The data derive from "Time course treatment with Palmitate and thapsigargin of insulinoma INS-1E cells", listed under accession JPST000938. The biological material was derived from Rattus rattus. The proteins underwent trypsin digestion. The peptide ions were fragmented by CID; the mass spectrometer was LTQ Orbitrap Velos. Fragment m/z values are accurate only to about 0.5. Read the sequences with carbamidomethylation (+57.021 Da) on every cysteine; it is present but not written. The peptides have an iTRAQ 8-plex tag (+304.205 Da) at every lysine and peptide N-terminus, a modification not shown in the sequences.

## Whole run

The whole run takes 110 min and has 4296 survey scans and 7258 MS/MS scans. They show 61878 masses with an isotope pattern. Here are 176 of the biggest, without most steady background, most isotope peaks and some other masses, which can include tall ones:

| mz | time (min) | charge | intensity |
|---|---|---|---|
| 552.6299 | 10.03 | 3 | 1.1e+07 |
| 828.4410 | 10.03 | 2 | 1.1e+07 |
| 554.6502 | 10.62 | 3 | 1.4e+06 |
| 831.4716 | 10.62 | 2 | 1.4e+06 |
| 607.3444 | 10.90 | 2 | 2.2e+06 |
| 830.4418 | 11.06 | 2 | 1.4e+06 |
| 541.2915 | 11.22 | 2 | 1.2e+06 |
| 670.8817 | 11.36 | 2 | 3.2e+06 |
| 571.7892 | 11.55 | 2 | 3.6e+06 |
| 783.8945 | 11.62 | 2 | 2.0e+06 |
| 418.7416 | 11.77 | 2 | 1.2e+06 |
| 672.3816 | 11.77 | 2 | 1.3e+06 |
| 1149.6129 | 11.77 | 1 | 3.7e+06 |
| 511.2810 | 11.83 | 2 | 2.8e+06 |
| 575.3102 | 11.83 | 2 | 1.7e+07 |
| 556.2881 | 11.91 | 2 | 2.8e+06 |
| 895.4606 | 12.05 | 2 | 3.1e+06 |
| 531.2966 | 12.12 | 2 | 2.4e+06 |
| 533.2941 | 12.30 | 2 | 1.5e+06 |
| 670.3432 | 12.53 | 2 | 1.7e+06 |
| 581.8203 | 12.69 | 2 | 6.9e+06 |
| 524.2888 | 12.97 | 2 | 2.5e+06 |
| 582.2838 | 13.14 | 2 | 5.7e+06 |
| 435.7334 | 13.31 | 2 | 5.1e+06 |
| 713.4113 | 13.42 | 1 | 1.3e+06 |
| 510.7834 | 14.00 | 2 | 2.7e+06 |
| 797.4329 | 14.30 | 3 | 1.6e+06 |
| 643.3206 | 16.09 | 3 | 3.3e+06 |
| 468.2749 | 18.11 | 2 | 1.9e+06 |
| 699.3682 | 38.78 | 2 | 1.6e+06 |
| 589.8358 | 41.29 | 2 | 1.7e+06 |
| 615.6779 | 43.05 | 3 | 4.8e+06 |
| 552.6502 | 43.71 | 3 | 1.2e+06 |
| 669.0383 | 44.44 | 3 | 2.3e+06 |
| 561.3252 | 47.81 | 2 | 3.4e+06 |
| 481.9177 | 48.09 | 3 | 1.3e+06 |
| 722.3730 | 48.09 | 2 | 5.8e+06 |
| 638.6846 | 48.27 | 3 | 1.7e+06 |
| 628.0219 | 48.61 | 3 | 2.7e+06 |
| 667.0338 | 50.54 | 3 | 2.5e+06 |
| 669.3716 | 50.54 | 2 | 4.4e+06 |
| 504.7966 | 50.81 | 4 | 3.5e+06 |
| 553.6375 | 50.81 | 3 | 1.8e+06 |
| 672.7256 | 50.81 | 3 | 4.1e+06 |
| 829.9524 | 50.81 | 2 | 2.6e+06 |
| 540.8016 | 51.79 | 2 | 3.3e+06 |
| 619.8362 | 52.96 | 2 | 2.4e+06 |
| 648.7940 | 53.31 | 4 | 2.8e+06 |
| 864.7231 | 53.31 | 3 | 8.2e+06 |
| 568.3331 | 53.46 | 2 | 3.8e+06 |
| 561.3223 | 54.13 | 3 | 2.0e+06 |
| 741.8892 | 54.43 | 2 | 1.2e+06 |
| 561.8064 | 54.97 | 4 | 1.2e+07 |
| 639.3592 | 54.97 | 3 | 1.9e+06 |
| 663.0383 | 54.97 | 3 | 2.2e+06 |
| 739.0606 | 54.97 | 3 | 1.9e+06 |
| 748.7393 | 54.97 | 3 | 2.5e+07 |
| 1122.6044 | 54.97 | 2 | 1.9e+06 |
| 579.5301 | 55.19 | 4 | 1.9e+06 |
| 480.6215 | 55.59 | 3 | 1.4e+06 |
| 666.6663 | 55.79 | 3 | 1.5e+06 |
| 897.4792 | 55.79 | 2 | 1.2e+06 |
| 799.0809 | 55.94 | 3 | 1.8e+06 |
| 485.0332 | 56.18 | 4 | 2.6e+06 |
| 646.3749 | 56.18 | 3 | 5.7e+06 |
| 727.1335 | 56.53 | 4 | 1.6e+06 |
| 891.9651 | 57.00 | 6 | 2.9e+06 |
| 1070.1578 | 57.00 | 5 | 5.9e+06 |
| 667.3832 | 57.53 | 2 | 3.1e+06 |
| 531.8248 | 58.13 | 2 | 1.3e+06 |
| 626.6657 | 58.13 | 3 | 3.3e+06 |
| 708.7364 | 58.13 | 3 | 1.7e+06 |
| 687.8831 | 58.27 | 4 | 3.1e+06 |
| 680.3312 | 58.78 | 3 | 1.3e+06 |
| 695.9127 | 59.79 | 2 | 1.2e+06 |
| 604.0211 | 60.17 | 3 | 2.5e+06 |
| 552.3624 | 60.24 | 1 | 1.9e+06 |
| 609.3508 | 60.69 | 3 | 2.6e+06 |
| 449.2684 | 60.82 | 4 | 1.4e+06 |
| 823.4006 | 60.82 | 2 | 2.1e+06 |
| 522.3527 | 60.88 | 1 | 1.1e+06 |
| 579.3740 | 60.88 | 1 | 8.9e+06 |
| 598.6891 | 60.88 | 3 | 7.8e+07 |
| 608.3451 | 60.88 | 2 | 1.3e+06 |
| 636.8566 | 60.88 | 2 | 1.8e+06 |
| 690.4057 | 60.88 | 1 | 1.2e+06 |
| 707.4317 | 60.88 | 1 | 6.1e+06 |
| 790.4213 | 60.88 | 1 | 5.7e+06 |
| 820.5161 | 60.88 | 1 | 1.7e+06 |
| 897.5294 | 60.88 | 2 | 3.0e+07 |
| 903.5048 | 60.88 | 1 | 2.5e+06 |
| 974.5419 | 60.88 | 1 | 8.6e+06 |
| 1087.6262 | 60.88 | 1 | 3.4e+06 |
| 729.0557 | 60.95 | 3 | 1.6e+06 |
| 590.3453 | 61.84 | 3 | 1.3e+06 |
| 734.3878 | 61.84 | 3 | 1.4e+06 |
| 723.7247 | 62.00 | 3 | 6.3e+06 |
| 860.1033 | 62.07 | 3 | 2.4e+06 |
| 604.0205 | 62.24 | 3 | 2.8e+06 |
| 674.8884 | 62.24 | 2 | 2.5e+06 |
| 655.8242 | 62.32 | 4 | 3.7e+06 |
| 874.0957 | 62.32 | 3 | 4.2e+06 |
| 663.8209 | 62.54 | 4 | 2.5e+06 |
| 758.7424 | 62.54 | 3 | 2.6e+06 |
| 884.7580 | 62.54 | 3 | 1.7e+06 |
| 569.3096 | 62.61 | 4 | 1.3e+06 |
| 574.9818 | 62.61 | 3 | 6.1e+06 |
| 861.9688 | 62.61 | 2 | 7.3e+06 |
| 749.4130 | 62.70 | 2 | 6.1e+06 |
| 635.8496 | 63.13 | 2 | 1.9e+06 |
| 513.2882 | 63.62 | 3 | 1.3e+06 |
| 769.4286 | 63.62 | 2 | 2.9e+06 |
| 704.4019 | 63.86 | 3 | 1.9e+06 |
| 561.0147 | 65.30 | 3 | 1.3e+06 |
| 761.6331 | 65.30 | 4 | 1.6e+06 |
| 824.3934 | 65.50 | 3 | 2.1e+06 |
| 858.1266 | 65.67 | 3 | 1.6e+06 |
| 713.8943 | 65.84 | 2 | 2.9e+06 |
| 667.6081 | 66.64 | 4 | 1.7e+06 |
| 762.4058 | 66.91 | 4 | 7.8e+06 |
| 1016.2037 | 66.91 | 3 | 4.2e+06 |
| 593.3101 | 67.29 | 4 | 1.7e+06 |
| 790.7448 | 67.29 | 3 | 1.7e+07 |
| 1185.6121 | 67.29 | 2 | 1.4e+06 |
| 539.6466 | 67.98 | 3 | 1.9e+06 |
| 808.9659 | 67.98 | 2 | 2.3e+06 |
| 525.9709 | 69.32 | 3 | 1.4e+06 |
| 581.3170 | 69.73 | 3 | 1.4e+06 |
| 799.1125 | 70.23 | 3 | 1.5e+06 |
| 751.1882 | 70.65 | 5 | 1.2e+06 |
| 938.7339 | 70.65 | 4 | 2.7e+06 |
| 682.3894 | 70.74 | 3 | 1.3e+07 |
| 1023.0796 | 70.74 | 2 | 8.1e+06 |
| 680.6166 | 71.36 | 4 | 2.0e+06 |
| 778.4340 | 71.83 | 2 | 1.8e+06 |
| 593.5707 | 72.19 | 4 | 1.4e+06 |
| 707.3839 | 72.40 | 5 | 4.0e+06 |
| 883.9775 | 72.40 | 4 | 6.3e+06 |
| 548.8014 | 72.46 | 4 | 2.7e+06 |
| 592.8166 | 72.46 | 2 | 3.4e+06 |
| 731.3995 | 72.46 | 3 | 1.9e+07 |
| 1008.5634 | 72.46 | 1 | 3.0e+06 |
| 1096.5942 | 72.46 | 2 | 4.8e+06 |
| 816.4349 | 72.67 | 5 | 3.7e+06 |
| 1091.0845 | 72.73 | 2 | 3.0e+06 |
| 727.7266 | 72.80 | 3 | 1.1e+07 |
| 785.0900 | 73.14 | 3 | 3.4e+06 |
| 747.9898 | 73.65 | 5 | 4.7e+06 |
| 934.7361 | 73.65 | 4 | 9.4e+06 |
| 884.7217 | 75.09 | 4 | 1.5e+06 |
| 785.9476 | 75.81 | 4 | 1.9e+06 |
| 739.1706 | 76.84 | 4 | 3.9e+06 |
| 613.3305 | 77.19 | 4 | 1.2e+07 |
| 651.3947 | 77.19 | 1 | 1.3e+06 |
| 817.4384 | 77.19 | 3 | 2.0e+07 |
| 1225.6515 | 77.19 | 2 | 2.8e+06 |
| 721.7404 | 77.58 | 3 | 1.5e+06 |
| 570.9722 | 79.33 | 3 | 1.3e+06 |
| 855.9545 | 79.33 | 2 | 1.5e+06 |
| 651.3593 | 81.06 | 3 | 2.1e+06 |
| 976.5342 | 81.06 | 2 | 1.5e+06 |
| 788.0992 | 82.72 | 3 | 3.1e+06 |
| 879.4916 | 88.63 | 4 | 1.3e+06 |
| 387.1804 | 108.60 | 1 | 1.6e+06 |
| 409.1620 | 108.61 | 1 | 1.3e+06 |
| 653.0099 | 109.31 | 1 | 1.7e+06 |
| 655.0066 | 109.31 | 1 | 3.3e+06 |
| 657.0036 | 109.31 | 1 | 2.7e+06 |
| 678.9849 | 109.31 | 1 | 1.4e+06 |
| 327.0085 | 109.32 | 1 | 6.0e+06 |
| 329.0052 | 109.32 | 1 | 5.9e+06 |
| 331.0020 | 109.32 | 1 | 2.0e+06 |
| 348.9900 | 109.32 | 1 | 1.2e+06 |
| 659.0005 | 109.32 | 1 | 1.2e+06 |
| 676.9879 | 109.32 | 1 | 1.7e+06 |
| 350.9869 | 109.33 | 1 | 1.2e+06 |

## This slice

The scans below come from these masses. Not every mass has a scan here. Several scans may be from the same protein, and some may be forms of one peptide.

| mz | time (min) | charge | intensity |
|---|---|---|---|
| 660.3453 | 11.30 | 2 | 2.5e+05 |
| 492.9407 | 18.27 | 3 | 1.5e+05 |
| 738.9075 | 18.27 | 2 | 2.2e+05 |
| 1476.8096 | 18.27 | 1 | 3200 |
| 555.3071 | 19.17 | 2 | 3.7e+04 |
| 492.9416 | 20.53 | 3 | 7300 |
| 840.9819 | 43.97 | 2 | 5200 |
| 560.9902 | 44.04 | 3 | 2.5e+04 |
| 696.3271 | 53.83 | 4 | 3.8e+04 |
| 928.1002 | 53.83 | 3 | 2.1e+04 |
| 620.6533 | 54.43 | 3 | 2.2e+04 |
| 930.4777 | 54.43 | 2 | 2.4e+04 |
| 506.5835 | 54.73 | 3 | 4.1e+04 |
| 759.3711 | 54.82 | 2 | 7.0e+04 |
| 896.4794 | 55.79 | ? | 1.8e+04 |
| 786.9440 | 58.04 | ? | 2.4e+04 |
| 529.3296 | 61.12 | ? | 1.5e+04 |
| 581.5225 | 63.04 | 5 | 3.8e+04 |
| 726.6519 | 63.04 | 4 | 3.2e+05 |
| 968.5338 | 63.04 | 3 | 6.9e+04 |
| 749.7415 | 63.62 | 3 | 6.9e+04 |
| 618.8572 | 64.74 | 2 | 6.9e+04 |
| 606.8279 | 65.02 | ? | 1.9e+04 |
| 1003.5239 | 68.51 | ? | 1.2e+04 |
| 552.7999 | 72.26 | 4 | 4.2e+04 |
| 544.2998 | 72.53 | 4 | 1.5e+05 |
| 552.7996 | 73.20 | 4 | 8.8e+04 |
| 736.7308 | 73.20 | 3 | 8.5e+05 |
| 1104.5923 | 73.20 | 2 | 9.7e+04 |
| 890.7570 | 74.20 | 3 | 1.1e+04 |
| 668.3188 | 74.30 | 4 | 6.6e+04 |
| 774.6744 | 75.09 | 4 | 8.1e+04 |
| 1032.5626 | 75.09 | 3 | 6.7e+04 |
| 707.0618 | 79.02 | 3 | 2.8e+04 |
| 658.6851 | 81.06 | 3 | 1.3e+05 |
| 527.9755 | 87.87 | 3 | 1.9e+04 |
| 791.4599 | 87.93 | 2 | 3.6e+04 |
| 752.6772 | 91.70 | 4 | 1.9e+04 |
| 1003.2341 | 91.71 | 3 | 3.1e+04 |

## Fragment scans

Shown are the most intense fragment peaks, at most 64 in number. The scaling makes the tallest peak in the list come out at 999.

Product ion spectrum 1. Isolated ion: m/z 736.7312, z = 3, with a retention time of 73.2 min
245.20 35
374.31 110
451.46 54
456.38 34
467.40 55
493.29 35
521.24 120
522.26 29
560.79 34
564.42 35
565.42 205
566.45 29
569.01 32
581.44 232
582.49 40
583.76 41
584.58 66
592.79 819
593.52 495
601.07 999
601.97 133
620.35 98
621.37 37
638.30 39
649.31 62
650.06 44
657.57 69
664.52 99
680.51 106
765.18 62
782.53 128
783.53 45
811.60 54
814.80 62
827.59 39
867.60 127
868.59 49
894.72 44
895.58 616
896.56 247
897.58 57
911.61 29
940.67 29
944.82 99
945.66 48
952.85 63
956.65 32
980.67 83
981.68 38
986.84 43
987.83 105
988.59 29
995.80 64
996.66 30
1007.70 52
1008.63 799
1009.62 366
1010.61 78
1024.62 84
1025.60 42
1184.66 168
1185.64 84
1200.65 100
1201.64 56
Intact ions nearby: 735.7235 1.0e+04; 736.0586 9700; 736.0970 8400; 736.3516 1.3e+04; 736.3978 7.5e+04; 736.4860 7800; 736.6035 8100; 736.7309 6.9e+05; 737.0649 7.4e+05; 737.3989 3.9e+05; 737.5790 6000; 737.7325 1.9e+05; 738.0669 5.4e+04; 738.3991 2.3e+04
Explained peaks:
m/z 451.46: y1
m/z 565.42: y2
m/z 664.52: y3
m/z 811.60: y4
m/z 940.67: y5
m/z 1200.65: y7
m/z 601.07: y7 2+
m/z 657.57: y8 2+
m/z 638.30: b3
m/z 782.53: b5
m/z 895.58: b6
m/z 1008.63: b7
m/z 620.35: b3-H2O
m/z 867.60: a6
m/z 980.67: a7
m/z 566.45: y2 isotope
m/z 621.37: b3-H2O isotope
m/z 783.53: b5 isotope
m/z 896.56: b6 isotope
m/z 1009.62: b7 isotope
m/z 1201.64: y7 isotope
Sequence: AFDSGIIPM(+31.99)EFVNK
Reliability: 90%

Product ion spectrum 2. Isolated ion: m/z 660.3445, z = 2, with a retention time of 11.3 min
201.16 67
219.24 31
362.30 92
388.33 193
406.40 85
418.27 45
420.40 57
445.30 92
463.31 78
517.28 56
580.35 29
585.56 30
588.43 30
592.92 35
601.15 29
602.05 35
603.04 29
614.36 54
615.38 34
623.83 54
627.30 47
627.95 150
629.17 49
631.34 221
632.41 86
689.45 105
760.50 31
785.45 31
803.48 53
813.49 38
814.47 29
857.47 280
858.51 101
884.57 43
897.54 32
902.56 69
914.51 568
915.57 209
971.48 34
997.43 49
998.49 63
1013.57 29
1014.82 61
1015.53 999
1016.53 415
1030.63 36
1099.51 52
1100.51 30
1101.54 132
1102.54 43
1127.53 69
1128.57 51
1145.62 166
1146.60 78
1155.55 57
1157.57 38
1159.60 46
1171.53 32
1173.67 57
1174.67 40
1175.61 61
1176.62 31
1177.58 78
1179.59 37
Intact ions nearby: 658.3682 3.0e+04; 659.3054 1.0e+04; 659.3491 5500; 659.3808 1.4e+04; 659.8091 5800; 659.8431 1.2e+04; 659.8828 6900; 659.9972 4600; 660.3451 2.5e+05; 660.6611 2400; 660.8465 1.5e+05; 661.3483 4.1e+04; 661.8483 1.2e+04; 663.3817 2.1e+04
Explained peaks:
m/z 418.27: y3
m/z 517.28: y4
m/z 631.34: y5
m/z 760.50: y6
m/z 857.47: y7
m/z 914.51: y8
m/z 406.40: b1
m/z 463.31: b2
m/z 689.45: b4
m/z 803.48: b5
m/z 902.56: b6
m/z 1030.63: b7
m/z 1145.62: b8
m/z 614.36: y5-NH3
m/z 897.54: y8-NH3
m/z 445.30: b2-H2O
m/z 785.45: b5-H2O
m/z 884.57: b6-H2O
m/z 1013.57: b7-NH3
m/z 1127.53: b8-H2O
m/z 632.41: y5 isotope
m/z 858.51: y7 isotope
m/z 915.57: y8 isotope
m/z 1146.60: b8 isotope
Sequence: TGPENVQDR
Reliability: 99%

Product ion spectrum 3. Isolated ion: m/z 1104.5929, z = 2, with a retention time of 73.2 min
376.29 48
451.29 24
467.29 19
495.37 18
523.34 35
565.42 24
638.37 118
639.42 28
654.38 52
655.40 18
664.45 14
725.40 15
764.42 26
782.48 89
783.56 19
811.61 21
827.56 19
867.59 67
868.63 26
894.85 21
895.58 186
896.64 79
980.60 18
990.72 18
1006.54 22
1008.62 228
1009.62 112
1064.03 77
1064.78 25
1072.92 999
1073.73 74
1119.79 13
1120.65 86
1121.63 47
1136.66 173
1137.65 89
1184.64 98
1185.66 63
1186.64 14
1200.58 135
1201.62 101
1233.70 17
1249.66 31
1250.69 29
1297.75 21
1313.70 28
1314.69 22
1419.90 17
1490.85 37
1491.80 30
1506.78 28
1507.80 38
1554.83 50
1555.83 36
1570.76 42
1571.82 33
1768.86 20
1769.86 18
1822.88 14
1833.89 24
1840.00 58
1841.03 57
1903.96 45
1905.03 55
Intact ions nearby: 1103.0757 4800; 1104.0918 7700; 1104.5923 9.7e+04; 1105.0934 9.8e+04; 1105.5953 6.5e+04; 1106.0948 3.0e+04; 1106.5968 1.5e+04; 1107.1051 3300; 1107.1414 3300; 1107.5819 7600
Same neutral mass as scan 1, at another charge and at about the same time. A modification may sit on another residue here, which would move the fragments between the two sites. Recurring here: that scan's b5, b6, b7, y1, y2, y3, y4 and y7.
Explained peaks:
m/z 451.29: y1
m/z 565.42: y2
m/z 664.45: y3
m/z 811.61: y4
m/z 1200.58: y7
m/z 1313.70: y8
m/z 1570.76: y11
m/z 376.29: b1
m/z 523.34: b2
m/z 638.37: b3
m/z 725.40: b4
m/z 782.48: b5
m/z 895.58: b6
m/z 1008.62: b7
m/z 1121.63: b8
m/z 764.42: b5-H2O
m/z 495.37: a2
m/z 867.59: a6
m/z 639.42: b3 isotope
m/z 783.56: b5 isotope
m/z 896.64: b6 isotope
m/z 1009.62: b7 isotope
m/z 1201.62: y7 isotope
m/z 1314.69: y8 isotope
m/z 1571.82: y11 isotope
Sequence: AFDSGIIP(+15.99)M(+15.99)EFVNK
Reliability: 90%

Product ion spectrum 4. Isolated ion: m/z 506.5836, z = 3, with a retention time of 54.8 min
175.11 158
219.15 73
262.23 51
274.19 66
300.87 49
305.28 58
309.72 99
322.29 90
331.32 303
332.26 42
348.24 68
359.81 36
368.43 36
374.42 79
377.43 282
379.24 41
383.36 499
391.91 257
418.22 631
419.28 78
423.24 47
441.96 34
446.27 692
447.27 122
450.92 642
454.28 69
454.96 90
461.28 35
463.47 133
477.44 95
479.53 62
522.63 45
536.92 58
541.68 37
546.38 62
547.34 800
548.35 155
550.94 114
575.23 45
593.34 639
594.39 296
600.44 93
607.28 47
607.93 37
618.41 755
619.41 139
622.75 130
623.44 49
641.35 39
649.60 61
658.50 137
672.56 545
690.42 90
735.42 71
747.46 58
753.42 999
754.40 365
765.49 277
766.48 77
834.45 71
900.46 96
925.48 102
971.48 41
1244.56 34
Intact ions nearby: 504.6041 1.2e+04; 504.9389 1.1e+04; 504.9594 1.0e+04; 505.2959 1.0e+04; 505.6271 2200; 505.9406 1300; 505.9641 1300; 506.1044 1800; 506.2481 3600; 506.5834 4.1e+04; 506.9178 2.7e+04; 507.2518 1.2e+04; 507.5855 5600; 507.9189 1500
Explained peaks:
m/z 175.11: y1
m/z 274.19: y2
m/z 331.32: y3
m/z 446.27: y4
m/z 593.34: y5
m/z 753.42: y6
m/z 377.43: y6 2+
m/z 900.46: y7
m/z 450.92: y7 2+
m/z 971.48: y8
m/z 550.94: y9 2+
m/z 418.22: b1
m/z 547.34: b2
m/z 618.41: b3
m/z 309.72: b3 2+
m/z 765.49: b4
m/z 383.36: b4 2+
m/z 925.48: b5
m/z 463.47: b5 2+
m/z 536.92: b6 2+
m/z 1244.56: b8
m/z 622.75: b8 2+
m/z 672.56: b9 2+
m/z 735.42: y6-H2O
m/z 477.44: y8-H2O 2+
m/z 600.44: b3-H2O
m/z 747.46: b4-H2O
m/z 454.28: b5-H2O 2+
m/z 419.28: b1 isotope
m/z 447.27: y4 isotope
m/z 548.35: b2 isotope
m/z 619.41: b3 isotope
m/z 754.40: y6 isotope
m/z 766.48: b4 isotope
Sequence: LEAM(+15.99)CFDGVR
Reliability: 99%

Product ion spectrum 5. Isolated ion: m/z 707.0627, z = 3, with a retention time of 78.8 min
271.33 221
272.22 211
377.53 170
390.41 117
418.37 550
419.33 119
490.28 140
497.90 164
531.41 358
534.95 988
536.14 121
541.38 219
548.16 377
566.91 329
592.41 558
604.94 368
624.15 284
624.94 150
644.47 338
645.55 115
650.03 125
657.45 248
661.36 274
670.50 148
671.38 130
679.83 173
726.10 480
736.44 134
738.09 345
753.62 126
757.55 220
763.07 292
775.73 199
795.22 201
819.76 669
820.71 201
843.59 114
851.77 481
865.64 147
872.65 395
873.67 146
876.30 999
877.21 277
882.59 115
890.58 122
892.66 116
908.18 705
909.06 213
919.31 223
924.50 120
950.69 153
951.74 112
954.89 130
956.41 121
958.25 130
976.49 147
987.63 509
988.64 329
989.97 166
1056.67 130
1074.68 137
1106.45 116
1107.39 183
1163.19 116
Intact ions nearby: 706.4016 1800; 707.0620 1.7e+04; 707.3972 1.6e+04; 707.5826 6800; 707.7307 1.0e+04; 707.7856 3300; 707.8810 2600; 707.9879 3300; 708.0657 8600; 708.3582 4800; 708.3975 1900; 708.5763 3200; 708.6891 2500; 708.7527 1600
Explained peaks:
m/z 272.22: y2
m/z 541.38: y4
m/z 271.33: y4 2+
m/z 670.50: y5
m/z 566.91: y9 2+
m/z 738.09: y12 2+
m/z 795.22: y13 2+
m/z 851.77: y14 2+
m/z 418.37: b1
m/z 531.41: b2
m/z 644.47: b3
m/z 757.55: b4
m/z 872.65: b5
m/z 987.63: b6
m/z 1074.68: b7
m/z 924.50: b13 2+
m/z 1056.67: b7-H2O
m/z 390.41: a1
m/z 419.33: b1 isotope
m/z 645.55: b3 isotope
m/z 873.67: b5 isotope
m/z 988.64: b6 isotope
Sequence: LLILDDSVEM(+15.99)EIRPR
Reliability: 99%

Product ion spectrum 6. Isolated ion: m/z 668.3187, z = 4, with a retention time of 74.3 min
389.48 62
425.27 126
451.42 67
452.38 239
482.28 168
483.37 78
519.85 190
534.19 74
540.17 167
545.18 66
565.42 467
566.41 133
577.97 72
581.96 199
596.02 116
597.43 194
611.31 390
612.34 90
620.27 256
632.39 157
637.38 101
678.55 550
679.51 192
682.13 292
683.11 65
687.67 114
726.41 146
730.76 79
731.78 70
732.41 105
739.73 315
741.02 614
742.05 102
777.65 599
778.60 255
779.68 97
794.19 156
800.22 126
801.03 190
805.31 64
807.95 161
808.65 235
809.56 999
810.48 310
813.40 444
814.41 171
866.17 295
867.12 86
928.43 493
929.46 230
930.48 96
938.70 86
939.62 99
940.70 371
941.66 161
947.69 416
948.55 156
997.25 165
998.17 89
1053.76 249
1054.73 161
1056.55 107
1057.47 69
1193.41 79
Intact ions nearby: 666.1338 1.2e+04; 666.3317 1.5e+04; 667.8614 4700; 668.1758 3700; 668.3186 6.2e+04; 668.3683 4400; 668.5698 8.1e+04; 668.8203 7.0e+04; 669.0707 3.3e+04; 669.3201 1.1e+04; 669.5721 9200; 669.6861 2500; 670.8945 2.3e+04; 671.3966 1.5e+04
Explained peaks:
m/z 482.28: y3
m/z 611.31: y4
m/z 726.41: y5
m/z 813.40: y6
m/z 928.43: y7
m/z 1056.55: y8
m/z 1193.41: y9
m/z 597.43: y9 2+
m/z 741.02: y12 2+
m/z 809.56: y13 2+
m/z 866.17: y14 2+
m/z 577.97: y14 3+
m/z 947.69: y15 2+
m/z 997.25: y16 2+
m/z 452.38: b1
m/z 565.42: b2
m/z 678.55: b3
m/z 777.65: b4
m/z 389.48: b4 2+
m/z 940.70: b5
m/z 1053.76: b6
m/z 596.02: b7 2+
m/z 682.13: b9 2+
m/z 739.73: b10 2+
m/z 807.95: b11 2+
m/z 566.41: b2 isotope
m/z 612.34: y4 isotope
m/z 679.51: b3 isotope
m/z 778.60: b4 isotope
m/z 814.41: y6 isotope
m/z 929.46: y7 isotope
m/z 941.66: b5 isotope
m/z 1054.73: b6 isotope
m/z 1057.47: y8 isotope
Sequence: FLLVYLHGDDHQDSDEFCR
Reliability: 99%

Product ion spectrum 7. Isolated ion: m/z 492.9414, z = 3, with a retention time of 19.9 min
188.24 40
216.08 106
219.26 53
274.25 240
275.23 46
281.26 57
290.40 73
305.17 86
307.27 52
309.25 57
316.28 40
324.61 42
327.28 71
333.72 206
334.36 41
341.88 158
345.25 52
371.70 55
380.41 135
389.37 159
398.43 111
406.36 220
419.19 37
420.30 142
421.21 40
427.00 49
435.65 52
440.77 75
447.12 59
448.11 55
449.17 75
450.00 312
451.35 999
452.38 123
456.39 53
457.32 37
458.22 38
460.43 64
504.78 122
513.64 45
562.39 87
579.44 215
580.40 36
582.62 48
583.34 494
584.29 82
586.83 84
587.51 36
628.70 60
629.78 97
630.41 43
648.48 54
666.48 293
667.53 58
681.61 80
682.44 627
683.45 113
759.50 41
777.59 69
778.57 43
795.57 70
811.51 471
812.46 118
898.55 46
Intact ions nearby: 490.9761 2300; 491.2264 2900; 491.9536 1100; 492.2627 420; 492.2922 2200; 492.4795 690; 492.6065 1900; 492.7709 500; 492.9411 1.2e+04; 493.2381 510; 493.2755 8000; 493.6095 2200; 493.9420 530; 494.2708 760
Explained peaks:
m/z 451.35: y1
m/z 579.44: y2
m/z 666.48: y3
m/z 333.72: y3 2+
m/z 795.57: y4
m/z 398.43: y4 2+
m/z 420.30: b1
m/z 583.34: b2
m/z 682.44: b3
m/z 341.88: b3 2+
m/z 811.51: b4
m/z 406.36: b4 2+
m/z 898.55: b5
m/z 450.00: b5 2+
m/z 562.39: y2-NH3
m/z 648.48: y3-H2O
m/z 389.37: y4-H2O 2+
m/z 504.78: b6-H2O 2+
m/z 421.21: b1 isotope
m/z 452.38: y1 isotope
m/z 580.40: y2 isotope
m/z 584.29: b2 isotope
m/z 667.53: y3 isotope
m/z 683.45: b3 isotope
m/z 812.46: b4 isotope
Sequence: DYVESQK
Reliability: 99%

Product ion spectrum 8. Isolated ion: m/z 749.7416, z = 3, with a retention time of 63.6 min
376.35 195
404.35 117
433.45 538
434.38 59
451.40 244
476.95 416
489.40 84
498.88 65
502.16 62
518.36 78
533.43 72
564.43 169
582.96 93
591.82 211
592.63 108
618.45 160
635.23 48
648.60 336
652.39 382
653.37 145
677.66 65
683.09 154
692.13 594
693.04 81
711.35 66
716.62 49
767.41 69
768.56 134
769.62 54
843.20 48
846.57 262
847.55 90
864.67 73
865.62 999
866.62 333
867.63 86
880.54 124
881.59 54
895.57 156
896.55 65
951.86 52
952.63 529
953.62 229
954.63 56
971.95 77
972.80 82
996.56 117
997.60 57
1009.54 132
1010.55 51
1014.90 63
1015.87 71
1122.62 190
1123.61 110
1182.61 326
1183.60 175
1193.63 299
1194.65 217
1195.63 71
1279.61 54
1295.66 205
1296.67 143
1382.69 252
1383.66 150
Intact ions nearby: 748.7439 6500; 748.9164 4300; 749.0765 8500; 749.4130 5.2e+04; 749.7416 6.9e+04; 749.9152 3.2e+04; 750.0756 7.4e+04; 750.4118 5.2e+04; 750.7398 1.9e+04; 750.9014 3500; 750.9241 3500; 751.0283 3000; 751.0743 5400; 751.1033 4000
Explained peaks:
m/z 652.39: y6
m/z 895.57: y8
m/z 952.63: y9
m/z 476.95: y9 2+
m/z 533.43: y10 2+
m/z 1182.61: b5
m/z 591.82: b5 2+
m/z 1295.66: b6
m/z 648.60: b6 2+
m/z 972.80: b13 2+
m/z 692.13: b14 3+
m/z 489.40: b2-NH3
m/z 896.55: y8 isotope
m/z 953.62: y9 isotope
m/z 1183.60: b5 isotope
m/z 1296.67: b6 isotope
Sequence: SNM(+15.99)PKLGSRSGFGER
Reliability: 55%

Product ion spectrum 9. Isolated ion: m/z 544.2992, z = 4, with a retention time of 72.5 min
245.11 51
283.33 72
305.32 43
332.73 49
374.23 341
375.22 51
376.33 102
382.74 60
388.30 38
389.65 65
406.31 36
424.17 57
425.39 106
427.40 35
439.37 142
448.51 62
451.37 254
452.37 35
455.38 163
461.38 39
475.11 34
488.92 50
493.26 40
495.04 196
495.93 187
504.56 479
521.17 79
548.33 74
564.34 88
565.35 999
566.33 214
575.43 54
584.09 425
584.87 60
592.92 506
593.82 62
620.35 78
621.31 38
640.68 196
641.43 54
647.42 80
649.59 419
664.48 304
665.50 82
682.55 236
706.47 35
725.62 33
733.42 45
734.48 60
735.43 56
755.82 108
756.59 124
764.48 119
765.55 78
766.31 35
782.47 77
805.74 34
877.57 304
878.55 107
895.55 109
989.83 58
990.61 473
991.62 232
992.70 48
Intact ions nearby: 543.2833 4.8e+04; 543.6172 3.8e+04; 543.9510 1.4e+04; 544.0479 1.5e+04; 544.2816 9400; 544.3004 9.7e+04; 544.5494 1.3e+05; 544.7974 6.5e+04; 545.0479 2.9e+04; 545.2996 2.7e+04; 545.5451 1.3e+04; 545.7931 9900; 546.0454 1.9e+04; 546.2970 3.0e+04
Against scan 3, the neutral mass is about 34.00 Da lighter. Recurring here: scan 3's b1, y1, y2 and y3.
Explained peaks:
m/z 451.37: y1
m/z 565.35: y2
m/z 283.33: y2 2+
m/z 664.48: y3
m/z 332.73: y3 2+
m/z 406.31: y4 2+
m/z 592.92: y7 2+
m/z 649.59: y8 2+
m/z 734.48: y10 2+
m/z 376.33: b1
m/z 620.35: b3
m/z 764.48: b5
m/z 877.57: b6
m/z 439.37: b6 2+
m/z 990.61: b7
m/z 682.55: b10 2+
m/z 755.82: b11 2+
m/z 647.42: y3-NH3
m/z 452.37: y1 isotope
m/z 566.33: y2 isotope
m/z 621.31: b3 isotope
m/z 665.50: y3 isotope
m/z 878.55: b6 isotope
m/z 991.62: b7 isotope
Sequence: AFD(-18.01)SGIIPM(+15.99)EFVNK
Reliability: 60%
Alternative assignments: AFDS(-18.01)GIIPM(+15.99)EFVNK (15%); AFD(-18.01)SGIIP(+15.99)MEFVNK (5%)
Positional isomers that this scan does not fully resolve.

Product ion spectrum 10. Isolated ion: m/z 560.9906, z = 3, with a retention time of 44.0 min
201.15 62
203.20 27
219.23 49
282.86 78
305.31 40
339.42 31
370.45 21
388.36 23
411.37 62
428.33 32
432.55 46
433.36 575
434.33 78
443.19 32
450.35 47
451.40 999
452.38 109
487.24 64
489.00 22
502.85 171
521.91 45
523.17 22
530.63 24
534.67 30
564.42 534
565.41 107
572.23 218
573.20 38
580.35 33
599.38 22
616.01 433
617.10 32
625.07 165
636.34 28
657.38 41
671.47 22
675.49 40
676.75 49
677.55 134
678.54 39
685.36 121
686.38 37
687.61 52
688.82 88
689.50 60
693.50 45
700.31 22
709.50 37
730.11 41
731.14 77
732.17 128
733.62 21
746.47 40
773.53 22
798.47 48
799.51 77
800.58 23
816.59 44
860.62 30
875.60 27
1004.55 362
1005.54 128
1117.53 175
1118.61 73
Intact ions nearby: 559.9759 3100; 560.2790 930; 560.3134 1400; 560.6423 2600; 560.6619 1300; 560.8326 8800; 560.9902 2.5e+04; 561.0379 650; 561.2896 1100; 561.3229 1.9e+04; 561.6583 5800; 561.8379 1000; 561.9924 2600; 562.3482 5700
Explained peaks:
m/z 451.40: y1
m/z 564.42: y2
m/z 677.55: y3
m/z 625.07: y8 2+
m/z 433.36: b1
m/z 746.47: b4
m/z 875.60: b5
m/z 1004.55: b6
m/z 502.85: b6 2+
m/z 1117.53: b7
m/z 616.01: b8 2+
m/z 599.38: b3-H2O
m/z 452.38: y1 isotope
m/z 565.41: y2 isotope
m/z 678.54: y3 isotope
m/z 1005.54: b6 isotope
m/z 1118.61: b7 isotope
Sequence: QPSEEEIIK
Reliability: 99%

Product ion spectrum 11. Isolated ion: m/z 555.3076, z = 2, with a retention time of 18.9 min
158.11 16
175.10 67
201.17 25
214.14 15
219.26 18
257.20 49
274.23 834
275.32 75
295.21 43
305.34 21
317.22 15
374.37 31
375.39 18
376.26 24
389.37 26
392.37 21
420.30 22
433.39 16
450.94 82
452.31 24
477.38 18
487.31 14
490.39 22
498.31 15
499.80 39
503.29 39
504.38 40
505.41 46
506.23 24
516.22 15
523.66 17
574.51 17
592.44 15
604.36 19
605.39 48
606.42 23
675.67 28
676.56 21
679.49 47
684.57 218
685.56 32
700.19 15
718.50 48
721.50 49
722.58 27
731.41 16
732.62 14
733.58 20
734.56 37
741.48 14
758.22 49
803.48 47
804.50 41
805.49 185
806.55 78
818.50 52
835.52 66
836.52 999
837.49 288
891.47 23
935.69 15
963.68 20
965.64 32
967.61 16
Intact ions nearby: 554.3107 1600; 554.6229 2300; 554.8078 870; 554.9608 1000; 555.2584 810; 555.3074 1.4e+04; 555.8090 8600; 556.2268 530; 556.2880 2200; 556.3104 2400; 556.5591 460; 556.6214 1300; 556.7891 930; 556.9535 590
Explained peaks:
m/z 175.10: y1
m/z 274.23: y2
m/z 389.37: y3
m/z 605.39: y5
m/z 718.50: y6
m/z 392.37: b1
m/z 505.41: b2
m/z 721.50: b4
m/z 836.52: b5
m/z 257.20: y2-NH3
m/z 818.50: b5-H2O
m/z 606.42: y5 isotope
m/z 722.58: b4 isotope
m/z 837.49: b5 isotope
Sequence: SLSEDVR
Reliability: 98%

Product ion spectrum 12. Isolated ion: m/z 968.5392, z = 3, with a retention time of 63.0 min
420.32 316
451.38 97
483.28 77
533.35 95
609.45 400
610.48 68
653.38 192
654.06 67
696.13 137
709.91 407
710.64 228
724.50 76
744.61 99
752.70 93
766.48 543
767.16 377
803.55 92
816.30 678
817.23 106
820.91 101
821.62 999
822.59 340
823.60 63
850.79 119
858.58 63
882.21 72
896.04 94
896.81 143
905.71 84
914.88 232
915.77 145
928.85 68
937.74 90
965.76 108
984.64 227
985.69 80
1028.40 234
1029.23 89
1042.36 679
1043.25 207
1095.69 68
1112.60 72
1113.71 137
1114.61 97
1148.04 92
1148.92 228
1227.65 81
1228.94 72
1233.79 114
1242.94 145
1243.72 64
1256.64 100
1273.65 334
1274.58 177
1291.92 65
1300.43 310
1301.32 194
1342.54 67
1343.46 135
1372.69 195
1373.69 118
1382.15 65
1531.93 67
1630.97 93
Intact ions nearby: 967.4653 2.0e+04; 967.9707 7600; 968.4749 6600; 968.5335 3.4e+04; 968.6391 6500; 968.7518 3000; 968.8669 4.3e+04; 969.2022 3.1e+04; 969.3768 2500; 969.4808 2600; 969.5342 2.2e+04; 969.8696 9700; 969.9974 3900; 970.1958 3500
Explained peaks:
m/z 451.38: y1
m/z 609.45: y3
m/z 724.50: y4
m/z 821.62: y5
m/z 984.64: y6
m/z 1113.71: y7
m/z 1273.65: y8
m/z 1372.69: y9
m/z 1242.94: y16 2+
m/z 420.32: b1
m/z 533.35: b2
m/z 965.76: b3
m/z 483.28: b3 2+
m/z 653.38: b6 2+
m/z 709.91: b7 2+
m/z 1531.93: b8
m/z 766.48: b8 2+
m/z 1630.97: b9
m/z 816.30: b9 2+
m/z 896.04: b10 2+
m/z 1042.36: b12 2+
m/z 1148.04: b14 2+
m/z 803.55: y5-H2O
m/z 1095.69: y7-H2O
m/z 1256.64: y8-NH3
m/z 1233.79: y16-H2O 2+
m/z 937.74: a3
m/z 610.48: y3 isotope
m/z 822.59: y5 isotope
m/z 985.69: y6 isotope
m/z 1114.61: y7 isotope
m/z 1274.58: y8 isotope
m/z 1373.69: y9 isotope
Sequence: DIKPENLLVCEYPDGTK
Reliability: 99%

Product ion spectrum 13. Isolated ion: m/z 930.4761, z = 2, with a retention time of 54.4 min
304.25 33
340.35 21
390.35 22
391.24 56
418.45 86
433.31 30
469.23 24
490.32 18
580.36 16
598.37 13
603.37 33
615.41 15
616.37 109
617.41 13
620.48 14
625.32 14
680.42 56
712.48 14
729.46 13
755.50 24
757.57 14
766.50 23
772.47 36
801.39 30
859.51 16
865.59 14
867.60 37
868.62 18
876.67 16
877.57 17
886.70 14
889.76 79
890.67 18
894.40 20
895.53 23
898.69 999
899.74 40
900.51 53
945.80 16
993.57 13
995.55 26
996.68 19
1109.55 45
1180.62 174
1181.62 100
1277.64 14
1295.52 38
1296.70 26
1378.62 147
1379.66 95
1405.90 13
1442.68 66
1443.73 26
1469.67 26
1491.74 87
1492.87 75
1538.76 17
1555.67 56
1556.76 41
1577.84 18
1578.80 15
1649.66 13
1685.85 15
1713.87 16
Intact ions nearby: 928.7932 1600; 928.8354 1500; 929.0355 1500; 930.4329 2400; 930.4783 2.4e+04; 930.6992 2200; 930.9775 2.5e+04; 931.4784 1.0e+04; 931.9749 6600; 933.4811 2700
Explained peaks:
m/z 304.25: y2
m/z 391.24: y3
m/z 490.32: y4
m/z 603.37: y5
m/z 766.50: y6
m/z 867.60: y7
m/z 995.55: y8
m/z 1109.55: y9
m/z 1180.62: y10
m/z 1295.52: y11
m/z 1442.68: y12
m/z 418.45: b1
m/z 680.42: b3
m/z 993.57: b6
m/z 1469.67: b10
m/z 1685.85: b12
m/z 1277.64: y11-H2O
m/z 1538.76: b11-H2O
m/z 390.35: a1
m/z 868.62: y7 isotope
m/z 996.68: y8 isotope
m/z 1181.62: y10 isotope
m/z 1296.70: y11 isotope
m/z 1443.73: y12 isotope
Sequence: IM(+15.99)DANQTYLVSER
Reliability: 99%

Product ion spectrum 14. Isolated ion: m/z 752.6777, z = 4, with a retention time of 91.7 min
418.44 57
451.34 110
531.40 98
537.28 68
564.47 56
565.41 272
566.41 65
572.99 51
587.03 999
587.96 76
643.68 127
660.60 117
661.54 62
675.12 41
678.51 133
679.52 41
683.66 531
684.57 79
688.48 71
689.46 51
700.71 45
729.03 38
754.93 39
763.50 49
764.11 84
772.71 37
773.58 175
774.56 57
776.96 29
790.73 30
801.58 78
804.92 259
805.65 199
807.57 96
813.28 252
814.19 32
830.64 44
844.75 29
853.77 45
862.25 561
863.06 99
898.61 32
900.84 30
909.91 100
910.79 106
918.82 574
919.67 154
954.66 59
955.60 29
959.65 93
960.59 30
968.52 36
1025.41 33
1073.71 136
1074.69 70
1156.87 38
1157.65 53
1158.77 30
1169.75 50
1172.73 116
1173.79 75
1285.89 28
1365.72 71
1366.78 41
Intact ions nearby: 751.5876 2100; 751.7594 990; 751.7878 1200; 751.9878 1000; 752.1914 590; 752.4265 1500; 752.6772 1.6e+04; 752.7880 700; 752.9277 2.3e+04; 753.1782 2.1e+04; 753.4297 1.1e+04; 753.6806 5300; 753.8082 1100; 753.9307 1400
Explained peaks:
m/z 451.34: y1
m/z 565.41: y2
m/z 678.51: y3
m/z 807.57: y4
m/z 954.66: y5
m/z 1169.75: y7
m/z 683.66: y9 2+
m/z 804.92: y12 2+
m/z 862.25: y13 2+
m/z 918.82: y14 2+
m/z 418.44: b1
m/z 531.40: b2
m/z 773.58: b4
m/z 830.64: b5
m/z 959.65: b6
m/z 1073.71: b7
m/z 1172.73: b8
m/z 587.03: b8 2+
m/z 1285.89: b9
m/z 643.68: b9 2+
m/z 729.03: b11 2+
m/z 763.50: b12-H2O 2+
m/z 813.28: b13-H2O 2+
m/z 660.60: b3 or y3-H2O
m/z 566.41: y2 isotope
m/z 679.52: y3 isotope
m/z 774.56: b4 isotope
m/z 955.60: y5 isotope
m/z 960.59: b6 isotope
m/z 1074.69: b7 isotope
m/z 1173.79: b8 isotope
Sequence: LIEIGENVLNGSVPVSQFEINK
Reliability: 99%

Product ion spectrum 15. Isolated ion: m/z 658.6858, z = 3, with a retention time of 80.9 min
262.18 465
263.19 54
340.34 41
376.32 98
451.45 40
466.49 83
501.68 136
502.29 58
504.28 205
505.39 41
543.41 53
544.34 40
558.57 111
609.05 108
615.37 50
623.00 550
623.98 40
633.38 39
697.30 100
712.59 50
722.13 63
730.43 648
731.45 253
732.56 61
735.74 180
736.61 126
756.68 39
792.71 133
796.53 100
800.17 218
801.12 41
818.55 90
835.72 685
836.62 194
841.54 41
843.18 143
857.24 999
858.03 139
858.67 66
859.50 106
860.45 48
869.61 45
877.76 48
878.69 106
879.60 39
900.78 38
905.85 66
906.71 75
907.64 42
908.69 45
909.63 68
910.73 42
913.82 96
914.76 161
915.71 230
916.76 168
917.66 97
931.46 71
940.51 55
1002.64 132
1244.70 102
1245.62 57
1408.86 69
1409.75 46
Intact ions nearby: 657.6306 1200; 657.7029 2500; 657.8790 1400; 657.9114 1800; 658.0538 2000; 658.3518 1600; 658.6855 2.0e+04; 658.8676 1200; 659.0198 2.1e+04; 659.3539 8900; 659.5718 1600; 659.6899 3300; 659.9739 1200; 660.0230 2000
Explained peaks: nothing assigned
Sequence: no reliable match

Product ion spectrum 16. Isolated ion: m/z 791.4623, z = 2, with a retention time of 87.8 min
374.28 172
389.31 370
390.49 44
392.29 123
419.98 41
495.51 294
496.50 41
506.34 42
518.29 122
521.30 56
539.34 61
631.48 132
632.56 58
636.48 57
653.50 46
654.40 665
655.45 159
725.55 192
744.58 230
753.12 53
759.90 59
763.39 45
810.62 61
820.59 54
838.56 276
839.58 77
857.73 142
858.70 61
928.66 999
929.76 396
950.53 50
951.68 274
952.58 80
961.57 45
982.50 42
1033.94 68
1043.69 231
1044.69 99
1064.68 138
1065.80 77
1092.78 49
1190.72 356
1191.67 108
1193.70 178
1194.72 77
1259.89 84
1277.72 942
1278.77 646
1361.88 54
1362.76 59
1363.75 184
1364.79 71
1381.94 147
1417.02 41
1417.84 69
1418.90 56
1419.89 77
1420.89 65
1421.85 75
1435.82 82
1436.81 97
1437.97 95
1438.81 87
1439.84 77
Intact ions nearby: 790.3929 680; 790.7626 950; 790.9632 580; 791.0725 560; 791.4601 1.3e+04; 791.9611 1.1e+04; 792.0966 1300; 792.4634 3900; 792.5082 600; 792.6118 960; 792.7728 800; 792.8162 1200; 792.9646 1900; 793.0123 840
Explained peaks:
m/z 389.31: y3
m/z 518.29: y4
m/z 631.48: y5
m/z 744.58: y6
m/z 857.73: y7
m/z 928.66: y8
m/z 1043.69: y9
m/z 1190.72: y10
m/z 392.29: b1
m/z 539.34: b2
m/z 654.40: b3
m/z 725.55: b4
m/z 838.56: b5
m/z 951.68: b6
m/z 1064.68: b7
m/z 1193.70: b8
m/z 521.30: b2-H2O
m/z 636.48: b3-H2O
m/z 820.59: b5-H2O
m/z 810.62: a5
m/z 390.49: y3 isotope
m/z 632.56: y5 isotope
m/z 655.45: b3 isotope
m/z 858.70: y7 isotope
m/z 929.76: y8 isotope
m/z 952.58: b6 isotope
m/z 1044.69: y9 isotope
m/z 1065.80: b7 isotope
m/z 1191.67: y10 isotope
m/z 1194.72: b8 isotope
Sequence: SFDALLIELTR
Reliability: 99%

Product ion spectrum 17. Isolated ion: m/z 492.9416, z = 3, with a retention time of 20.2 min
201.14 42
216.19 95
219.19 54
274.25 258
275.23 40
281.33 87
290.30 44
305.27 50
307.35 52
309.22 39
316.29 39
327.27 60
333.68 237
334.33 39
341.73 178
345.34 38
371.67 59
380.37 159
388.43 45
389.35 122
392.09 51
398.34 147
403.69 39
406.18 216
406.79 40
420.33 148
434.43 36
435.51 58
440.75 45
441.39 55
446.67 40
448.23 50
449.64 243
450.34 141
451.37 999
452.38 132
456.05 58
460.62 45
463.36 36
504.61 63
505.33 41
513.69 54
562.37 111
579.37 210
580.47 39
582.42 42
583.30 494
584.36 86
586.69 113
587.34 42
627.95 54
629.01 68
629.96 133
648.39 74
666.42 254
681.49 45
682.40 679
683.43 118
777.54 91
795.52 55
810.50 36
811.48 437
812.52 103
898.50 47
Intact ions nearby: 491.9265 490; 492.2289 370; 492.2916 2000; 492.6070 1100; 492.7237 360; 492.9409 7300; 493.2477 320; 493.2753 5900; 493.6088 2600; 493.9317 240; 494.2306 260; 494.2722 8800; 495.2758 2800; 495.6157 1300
Same precursor as scan 7 and at about the same time. Recurring here: scan 7's b5, b5 2+, y1, y2, y3, y3 2+, y4 and y4 2+.
Explained peaks:
m/z 451.37: y1
m/z 579.37: y2
m/z 666.42: y3
m/z 333.68: y3 2+
m/z 795.52: y4
m/z 398.34: y4 2+
m/z 420.33: b1
m/z 583.30: b2
m/z 682.40: b3
m/z 341.73: b3 2+
m/z 811.48: b4
m/z 406.18: b4 2+
m/z 898.50: b5
m/z 449.64: b5 2+
m/z 562.37: y2-NH3
m/z 648.39: y3-H2O
m/z 389.35: y4-H2O 2+
m/z 452.38: y1 isotope
m/z 580.47: y2 isotope
m/z 584.36: b2 isotope
m/z 683.43: b3 isotope
m/z 812.52: b4 isotope
Sequence: DYVESQK
Reliability: 99%

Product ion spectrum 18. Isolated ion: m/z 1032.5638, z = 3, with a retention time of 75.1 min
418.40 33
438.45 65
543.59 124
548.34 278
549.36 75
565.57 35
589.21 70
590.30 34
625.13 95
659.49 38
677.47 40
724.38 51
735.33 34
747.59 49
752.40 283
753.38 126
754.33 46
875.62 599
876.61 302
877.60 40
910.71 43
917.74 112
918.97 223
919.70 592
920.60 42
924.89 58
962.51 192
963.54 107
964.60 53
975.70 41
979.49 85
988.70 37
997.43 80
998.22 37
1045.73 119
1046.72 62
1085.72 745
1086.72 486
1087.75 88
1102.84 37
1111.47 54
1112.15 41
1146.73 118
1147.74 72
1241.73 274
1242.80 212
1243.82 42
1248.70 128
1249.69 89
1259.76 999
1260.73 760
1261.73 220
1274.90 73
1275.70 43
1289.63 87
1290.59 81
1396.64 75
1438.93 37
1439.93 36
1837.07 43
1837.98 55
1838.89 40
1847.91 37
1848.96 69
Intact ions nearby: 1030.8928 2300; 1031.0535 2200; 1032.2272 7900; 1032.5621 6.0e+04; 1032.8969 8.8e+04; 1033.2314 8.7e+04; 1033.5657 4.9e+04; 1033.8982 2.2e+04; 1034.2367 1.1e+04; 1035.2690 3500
Explained peaks:
m/z 548.34: y2
m/z 677.47: y3
m/z 875.62: y5
m/z 438.45: y5 2+
m/z 988.70: y6
m/z 1085.72: y7
m/z 543.59: y7 2+
m/z 1248.70: y8
m/z 625.13: y8 2+
m/z 1837.07: y13
m/z 918.97: y13 2+
m/z 975.70: y14 2+
m/z 418.40: b1
m/z 747.59: b4
m/z 917.74: b6
m/z 1045.73: b7
m/z 1259.76: b9
m/z 1847.91: b14
m/z 924.89: b14 2+
m/z 1111.47: b17 2+
m/z 1274.90: b20 2+
m/z 659.49: y3-H2O
m/z 1241.73: b9-H2O
m/z 1146.73: b8 or y17 2+
m/z 549.36: y2 isotope
m/z 876.61: y5 isotope
m/z 1046.72: b7 isotope
m/z 1086.72: y7 isotope
m/z 1249.69: y8 isotope
m/z 1260.73: b9 isotope
m/z 1837.98: y13 isotope
Sequence: LSLEGLQTLPSM(+15.99)QEYPLPTEPK
Reliability: 99%

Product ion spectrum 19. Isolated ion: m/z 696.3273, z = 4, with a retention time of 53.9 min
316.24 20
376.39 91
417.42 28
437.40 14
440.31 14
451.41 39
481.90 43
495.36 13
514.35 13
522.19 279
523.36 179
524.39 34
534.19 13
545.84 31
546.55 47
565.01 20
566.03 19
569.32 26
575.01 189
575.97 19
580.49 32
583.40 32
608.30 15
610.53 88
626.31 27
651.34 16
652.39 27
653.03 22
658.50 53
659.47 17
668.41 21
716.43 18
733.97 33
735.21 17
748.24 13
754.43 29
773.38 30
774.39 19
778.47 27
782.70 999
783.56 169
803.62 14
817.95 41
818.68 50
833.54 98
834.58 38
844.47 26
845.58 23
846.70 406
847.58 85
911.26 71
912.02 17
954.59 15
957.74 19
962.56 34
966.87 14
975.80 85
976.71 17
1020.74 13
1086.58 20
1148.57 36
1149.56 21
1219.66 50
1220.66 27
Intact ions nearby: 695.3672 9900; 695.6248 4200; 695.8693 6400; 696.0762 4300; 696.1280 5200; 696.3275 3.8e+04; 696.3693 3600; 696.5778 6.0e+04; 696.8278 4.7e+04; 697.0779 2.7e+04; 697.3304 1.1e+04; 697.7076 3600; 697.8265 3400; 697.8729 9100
Explained peaks:
m/z 451.41: y1
m/z 580.49: y2
m/z 652.39: y7 2+
m/z 733.97: y8 2+
m/z 782.70: y9 2+
m/z 522.19: y9 3+
m/z 817.95: y10 2+
m/z 846.70: y11 2+
m/z 911.26: y12 2+
m/z 975.80: y13 2+
m/z 376.39: b1
m/z 833.54: b4
m/z 962.56: b5
m/z 1148.57: b7
m/z 575.01: b7 2+
m/z 1219.66: b8
m/z 610.53: b8 2+
m/z 668.41: b3-H2O
m/z 658.50: a3
m/z 834.58: b4 isotope
m/z 1149.56: b7 isotope
m/z 1220.66: b8 isotope
Sequence: AFYM(+15.99)EEGAPYCERDYEK
Reliability: 99%

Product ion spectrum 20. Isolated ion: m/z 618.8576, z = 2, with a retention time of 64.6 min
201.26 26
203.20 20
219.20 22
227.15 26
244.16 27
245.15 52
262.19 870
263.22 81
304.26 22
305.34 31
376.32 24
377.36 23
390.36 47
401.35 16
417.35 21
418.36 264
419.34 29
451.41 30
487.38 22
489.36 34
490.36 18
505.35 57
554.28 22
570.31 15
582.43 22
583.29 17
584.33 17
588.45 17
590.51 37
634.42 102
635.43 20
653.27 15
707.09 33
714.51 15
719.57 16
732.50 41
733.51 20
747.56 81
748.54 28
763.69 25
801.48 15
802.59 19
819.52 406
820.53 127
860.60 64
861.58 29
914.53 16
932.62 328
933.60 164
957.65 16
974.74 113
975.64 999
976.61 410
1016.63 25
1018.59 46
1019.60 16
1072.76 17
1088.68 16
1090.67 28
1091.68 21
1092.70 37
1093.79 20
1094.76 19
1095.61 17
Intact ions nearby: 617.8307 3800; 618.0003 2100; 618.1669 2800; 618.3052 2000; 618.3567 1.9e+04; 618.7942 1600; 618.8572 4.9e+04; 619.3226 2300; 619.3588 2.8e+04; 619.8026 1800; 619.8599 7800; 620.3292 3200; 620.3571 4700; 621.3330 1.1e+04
Explained peaks:
m/z 262.19: y2
m/z 732.50: y6
m/z 819.52: y7
m/z 418.36: b1
m/z 505.35: b2
m/z 634.42: b3
m/z 747.56: b4
m/z 860.60: b5
m/z 975.64: b6
m/z 244.16: y2-H2O
m/z 245.15: y2-NH3
m/z 801.48: y7-H2O
m/z 487.38: b2-H2O
m/z 957.65: b6-H2O
m/z 390.36: a1
m/z 419.34: b1 isotope
m/z 635.43: b3 isotope
m/z 733.51: y6 isotope
m/z 748.54: b4 isotope
m/z 820.53: y7 isotope
m/z 861.58: b5 isotope
m/z 976.61: b6 isotope
Sequence: ISEIIDSR
Reliability: 98%

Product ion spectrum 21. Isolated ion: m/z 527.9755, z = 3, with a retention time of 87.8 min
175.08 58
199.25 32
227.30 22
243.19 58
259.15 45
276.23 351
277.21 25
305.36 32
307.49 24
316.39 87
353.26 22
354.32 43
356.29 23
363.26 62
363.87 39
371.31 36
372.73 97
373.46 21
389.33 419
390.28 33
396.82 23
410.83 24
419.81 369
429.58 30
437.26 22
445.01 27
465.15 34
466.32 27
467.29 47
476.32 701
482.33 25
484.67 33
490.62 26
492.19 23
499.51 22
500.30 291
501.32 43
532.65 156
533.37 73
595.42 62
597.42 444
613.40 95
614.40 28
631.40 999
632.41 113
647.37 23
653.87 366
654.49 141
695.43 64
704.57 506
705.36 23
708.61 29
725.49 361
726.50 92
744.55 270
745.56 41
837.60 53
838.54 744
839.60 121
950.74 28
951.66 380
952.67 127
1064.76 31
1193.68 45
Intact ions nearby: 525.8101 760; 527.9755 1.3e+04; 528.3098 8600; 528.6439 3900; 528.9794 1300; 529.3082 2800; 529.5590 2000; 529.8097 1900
Same neutral mass as scan 16, in a different charge state and at about the same time. Recurring here: scan 16's b4, b5, b6, b7, b8, y3, y5 and y6.
Explained peaks:
m/z 276.23: y2
m/z 389.33: y3
m/z 631.40: y5
m/z 316.39: y5 2+
m/z 744.55: y6
m/z 372.73: y6 2+
m/z 429.58: y7 2+
m/z 725.49: b4
m/z 838.54: b5
m/z 419.81: b5 2+
m/z 951.66: b6
m/z 476.32: b6 2+
m/z 1064.76: b7
m/z 532.65: b7 2+
m/z 1193.68: b8
m/z 597.42: b8 2+
m/z 653.87: b9 2+
m/z 704.57: b10 2+
m/z 371.31: y3-H2O
m/z 500.30: y4-H2O
m/z 613.40: y5-H2O
m/z 410.83: b5-H2O 2+
m/z 390.28: y3 isotope
m/z 632.41: y5 isotope
m/z 726.50: b4 isotope
m/z 745.56: y6 isotope
m/z 839.60: b5 isotope
m/z 952.67: b6 isotope
Sequence: SFDALLIELTR
Reliability: 99%

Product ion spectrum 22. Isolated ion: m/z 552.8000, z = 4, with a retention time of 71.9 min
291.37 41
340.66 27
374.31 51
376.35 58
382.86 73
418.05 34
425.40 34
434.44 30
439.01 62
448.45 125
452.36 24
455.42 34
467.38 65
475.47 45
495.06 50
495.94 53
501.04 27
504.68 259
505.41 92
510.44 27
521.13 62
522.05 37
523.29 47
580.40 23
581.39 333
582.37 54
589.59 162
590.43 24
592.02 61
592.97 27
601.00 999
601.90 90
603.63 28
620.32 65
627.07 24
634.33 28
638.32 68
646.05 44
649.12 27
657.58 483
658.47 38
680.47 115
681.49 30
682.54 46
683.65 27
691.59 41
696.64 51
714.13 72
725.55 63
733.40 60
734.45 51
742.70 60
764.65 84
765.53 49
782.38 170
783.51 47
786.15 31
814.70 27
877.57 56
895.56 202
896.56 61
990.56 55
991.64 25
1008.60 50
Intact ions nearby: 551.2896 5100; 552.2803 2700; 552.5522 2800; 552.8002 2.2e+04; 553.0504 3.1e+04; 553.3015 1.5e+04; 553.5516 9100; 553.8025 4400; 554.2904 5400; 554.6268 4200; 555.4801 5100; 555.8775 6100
The same neutral mass as scan 1, at another charge. The peaks in common include that scan's b3, b5, b6, b7, y7 2+ and y8 2+.
Explained peaks:
m/z 601.00: y7 2+
m/z 657.58: y8 2+
m/z 376.35: b1
m/z 523.29: b2
m/z 638.32: b3
m/z 725.55: b4
m/z 782.38: b5
m/z 895.56: b6
m/z 448.45: b6 2+
m/z 1008.60: b7
m/z 504.68: b7 2+
m/z 877.57: b6-H2O
m/z 783.51: b5 isotope
m/z 896.56: b6 isotope
Sequence: AFDSGIIPM(+31.99)EFVNK
Reliability: 70%

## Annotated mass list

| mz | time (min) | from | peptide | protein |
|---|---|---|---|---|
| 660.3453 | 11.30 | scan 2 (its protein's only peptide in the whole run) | TGPENVQDR | Ranbp2 (rests on one peptide) |
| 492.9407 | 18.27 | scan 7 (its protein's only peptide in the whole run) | DYVESQK | Rab37 (rests on one peptide) |
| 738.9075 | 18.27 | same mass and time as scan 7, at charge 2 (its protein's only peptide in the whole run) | DYVESQK | Rab37 (rests on one peptide) |
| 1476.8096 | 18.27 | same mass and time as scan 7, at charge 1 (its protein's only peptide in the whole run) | DYVESQK | Rab37 (rests on one peptide) |
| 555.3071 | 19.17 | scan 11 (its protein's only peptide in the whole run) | SLSEDVR | Tmem131 (rests on one peptide) |
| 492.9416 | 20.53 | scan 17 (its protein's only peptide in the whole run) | DYVESQK | Rab37 (rests on one peptide) |
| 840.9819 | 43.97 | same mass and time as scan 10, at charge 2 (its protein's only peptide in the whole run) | QPSEEEIIK | Pea15 (rests on one peptide) |
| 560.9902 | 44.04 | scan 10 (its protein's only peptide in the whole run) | QPSEEEIIK | Pea15 (rests on one peptide) |
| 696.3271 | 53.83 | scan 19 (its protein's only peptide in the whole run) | AFYM(+15.99)EEGAPYCERDYEK | Pdlim7 (rests on one peptide) |
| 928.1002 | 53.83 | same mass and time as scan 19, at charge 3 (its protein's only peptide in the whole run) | AFYM(+15.99)EEGAPYCERDYEK | Pdlim7 (rests on one peptide) |
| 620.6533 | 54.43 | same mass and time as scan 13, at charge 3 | IM(+15.99)DANQTYLVSER | FAS-associated factor 2 (A6KAX8) |
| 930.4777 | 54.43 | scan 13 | IM(+15.99)DANQTYLVSER | FAS-associated factor 2 (A6KAX8) |
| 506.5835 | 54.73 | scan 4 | LEAM(+15.99)CFDGVR | Eif1a |
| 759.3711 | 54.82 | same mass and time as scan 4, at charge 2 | LEAM(+15.99)CFDGVR | Eif1a |
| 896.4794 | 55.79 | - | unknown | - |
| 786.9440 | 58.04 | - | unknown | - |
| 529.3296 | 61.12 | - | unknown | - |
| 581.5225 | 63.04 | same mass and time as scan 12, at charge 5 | DIKPENLLVCEYPDGTK | Dclk2 |
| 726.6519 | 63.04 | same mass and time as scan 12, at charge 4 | DIKPENLLVCEYPDGTK | Dclk2 |
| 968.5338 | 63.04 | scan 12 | DIKPENLLVCEYPDGTK | Dclk2 |
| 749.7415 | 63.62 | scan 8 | SNM(+15.99)PKLGSRSGFGER (uncertain) | Pola1, if the peptide is right |
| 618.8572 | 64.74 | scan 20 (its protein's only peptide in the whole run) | ISEIIDSR | Pik3r1 (rests on one peptide) |
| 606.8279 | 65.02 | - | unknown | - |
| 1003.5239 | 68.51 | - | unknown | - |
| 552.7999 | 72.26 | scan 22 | AFDSGIIPM(+31.99)EFVNK (uncertain) | Acly, if the peptide is right |
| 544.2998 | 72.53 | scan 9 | AFD(-18.01)SGIIPM(+15.99)EFVNK (site uncertain) | Acly |
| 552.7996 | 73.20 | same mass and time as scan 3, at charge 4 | AFDSGIIP(+15.99)M(+15.99)EFVNK | Acly |
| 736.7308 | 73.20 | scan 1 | AFDSGIIPM(+31.99)EFVNK | Acly |
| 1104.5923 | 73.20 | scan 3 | AFDSGIIP(+15.99)M(+15.99)EFVNK | Acly |
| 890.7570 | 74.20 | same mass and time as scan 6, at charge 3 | FLLVYLHGDDHQDSDEFCR | FAS-associated factor 2 (A6KAX8) |
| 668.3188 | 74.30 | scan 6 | FLLVYLHGDDHQDSDEFCR | FAS-associated factor 2 (A6KAX8) |
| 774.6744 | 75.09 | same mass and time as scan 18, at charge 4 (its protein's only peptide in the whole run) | LSLEGLQTLPSM(+15.99)QEYPLPTEPK | Irs2 (rests on one peptide) |
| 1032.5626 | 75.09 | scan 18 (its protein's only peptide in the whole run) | LSLEGLQTLPSM(+15.99)QEYPLPTEPK | Irs2 (rests on one peptide) |
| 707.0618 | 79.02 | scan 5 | LLILDDSVEM(+15.99)EIRPR | Rpn1 |
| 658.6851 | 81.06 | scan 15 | unknown | - |
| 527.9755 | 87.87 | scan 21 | SFDALLIELTR | Dclk2 |
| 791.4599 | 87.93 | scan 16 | SFDALLIELTR | Dclk2 |
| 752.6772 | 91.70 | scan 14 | LIEIGENVLNGSVPVSQFEINK | Pola1 |
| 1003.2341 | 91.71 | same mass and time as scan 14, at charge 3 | LIEIGENVLNGSVPVSQFEINK | Pola1 |

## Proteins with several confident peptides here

- Scans 6 and 13: 2 peptides of FAS-associated factor 2 (rCG_24095, A6KAX8, Rattus norvegicus). These scans cover residues 153-171 and 246-258 of its 426 residues.
- Scans 12, 16 and 21: 2 peptides of Serine/threonine-protein kinase DCLK2 (Dclk2, Q5MPA9, Rattus norvegicus). These scans cover residues 98-108 and 530-546 of its 767 residues.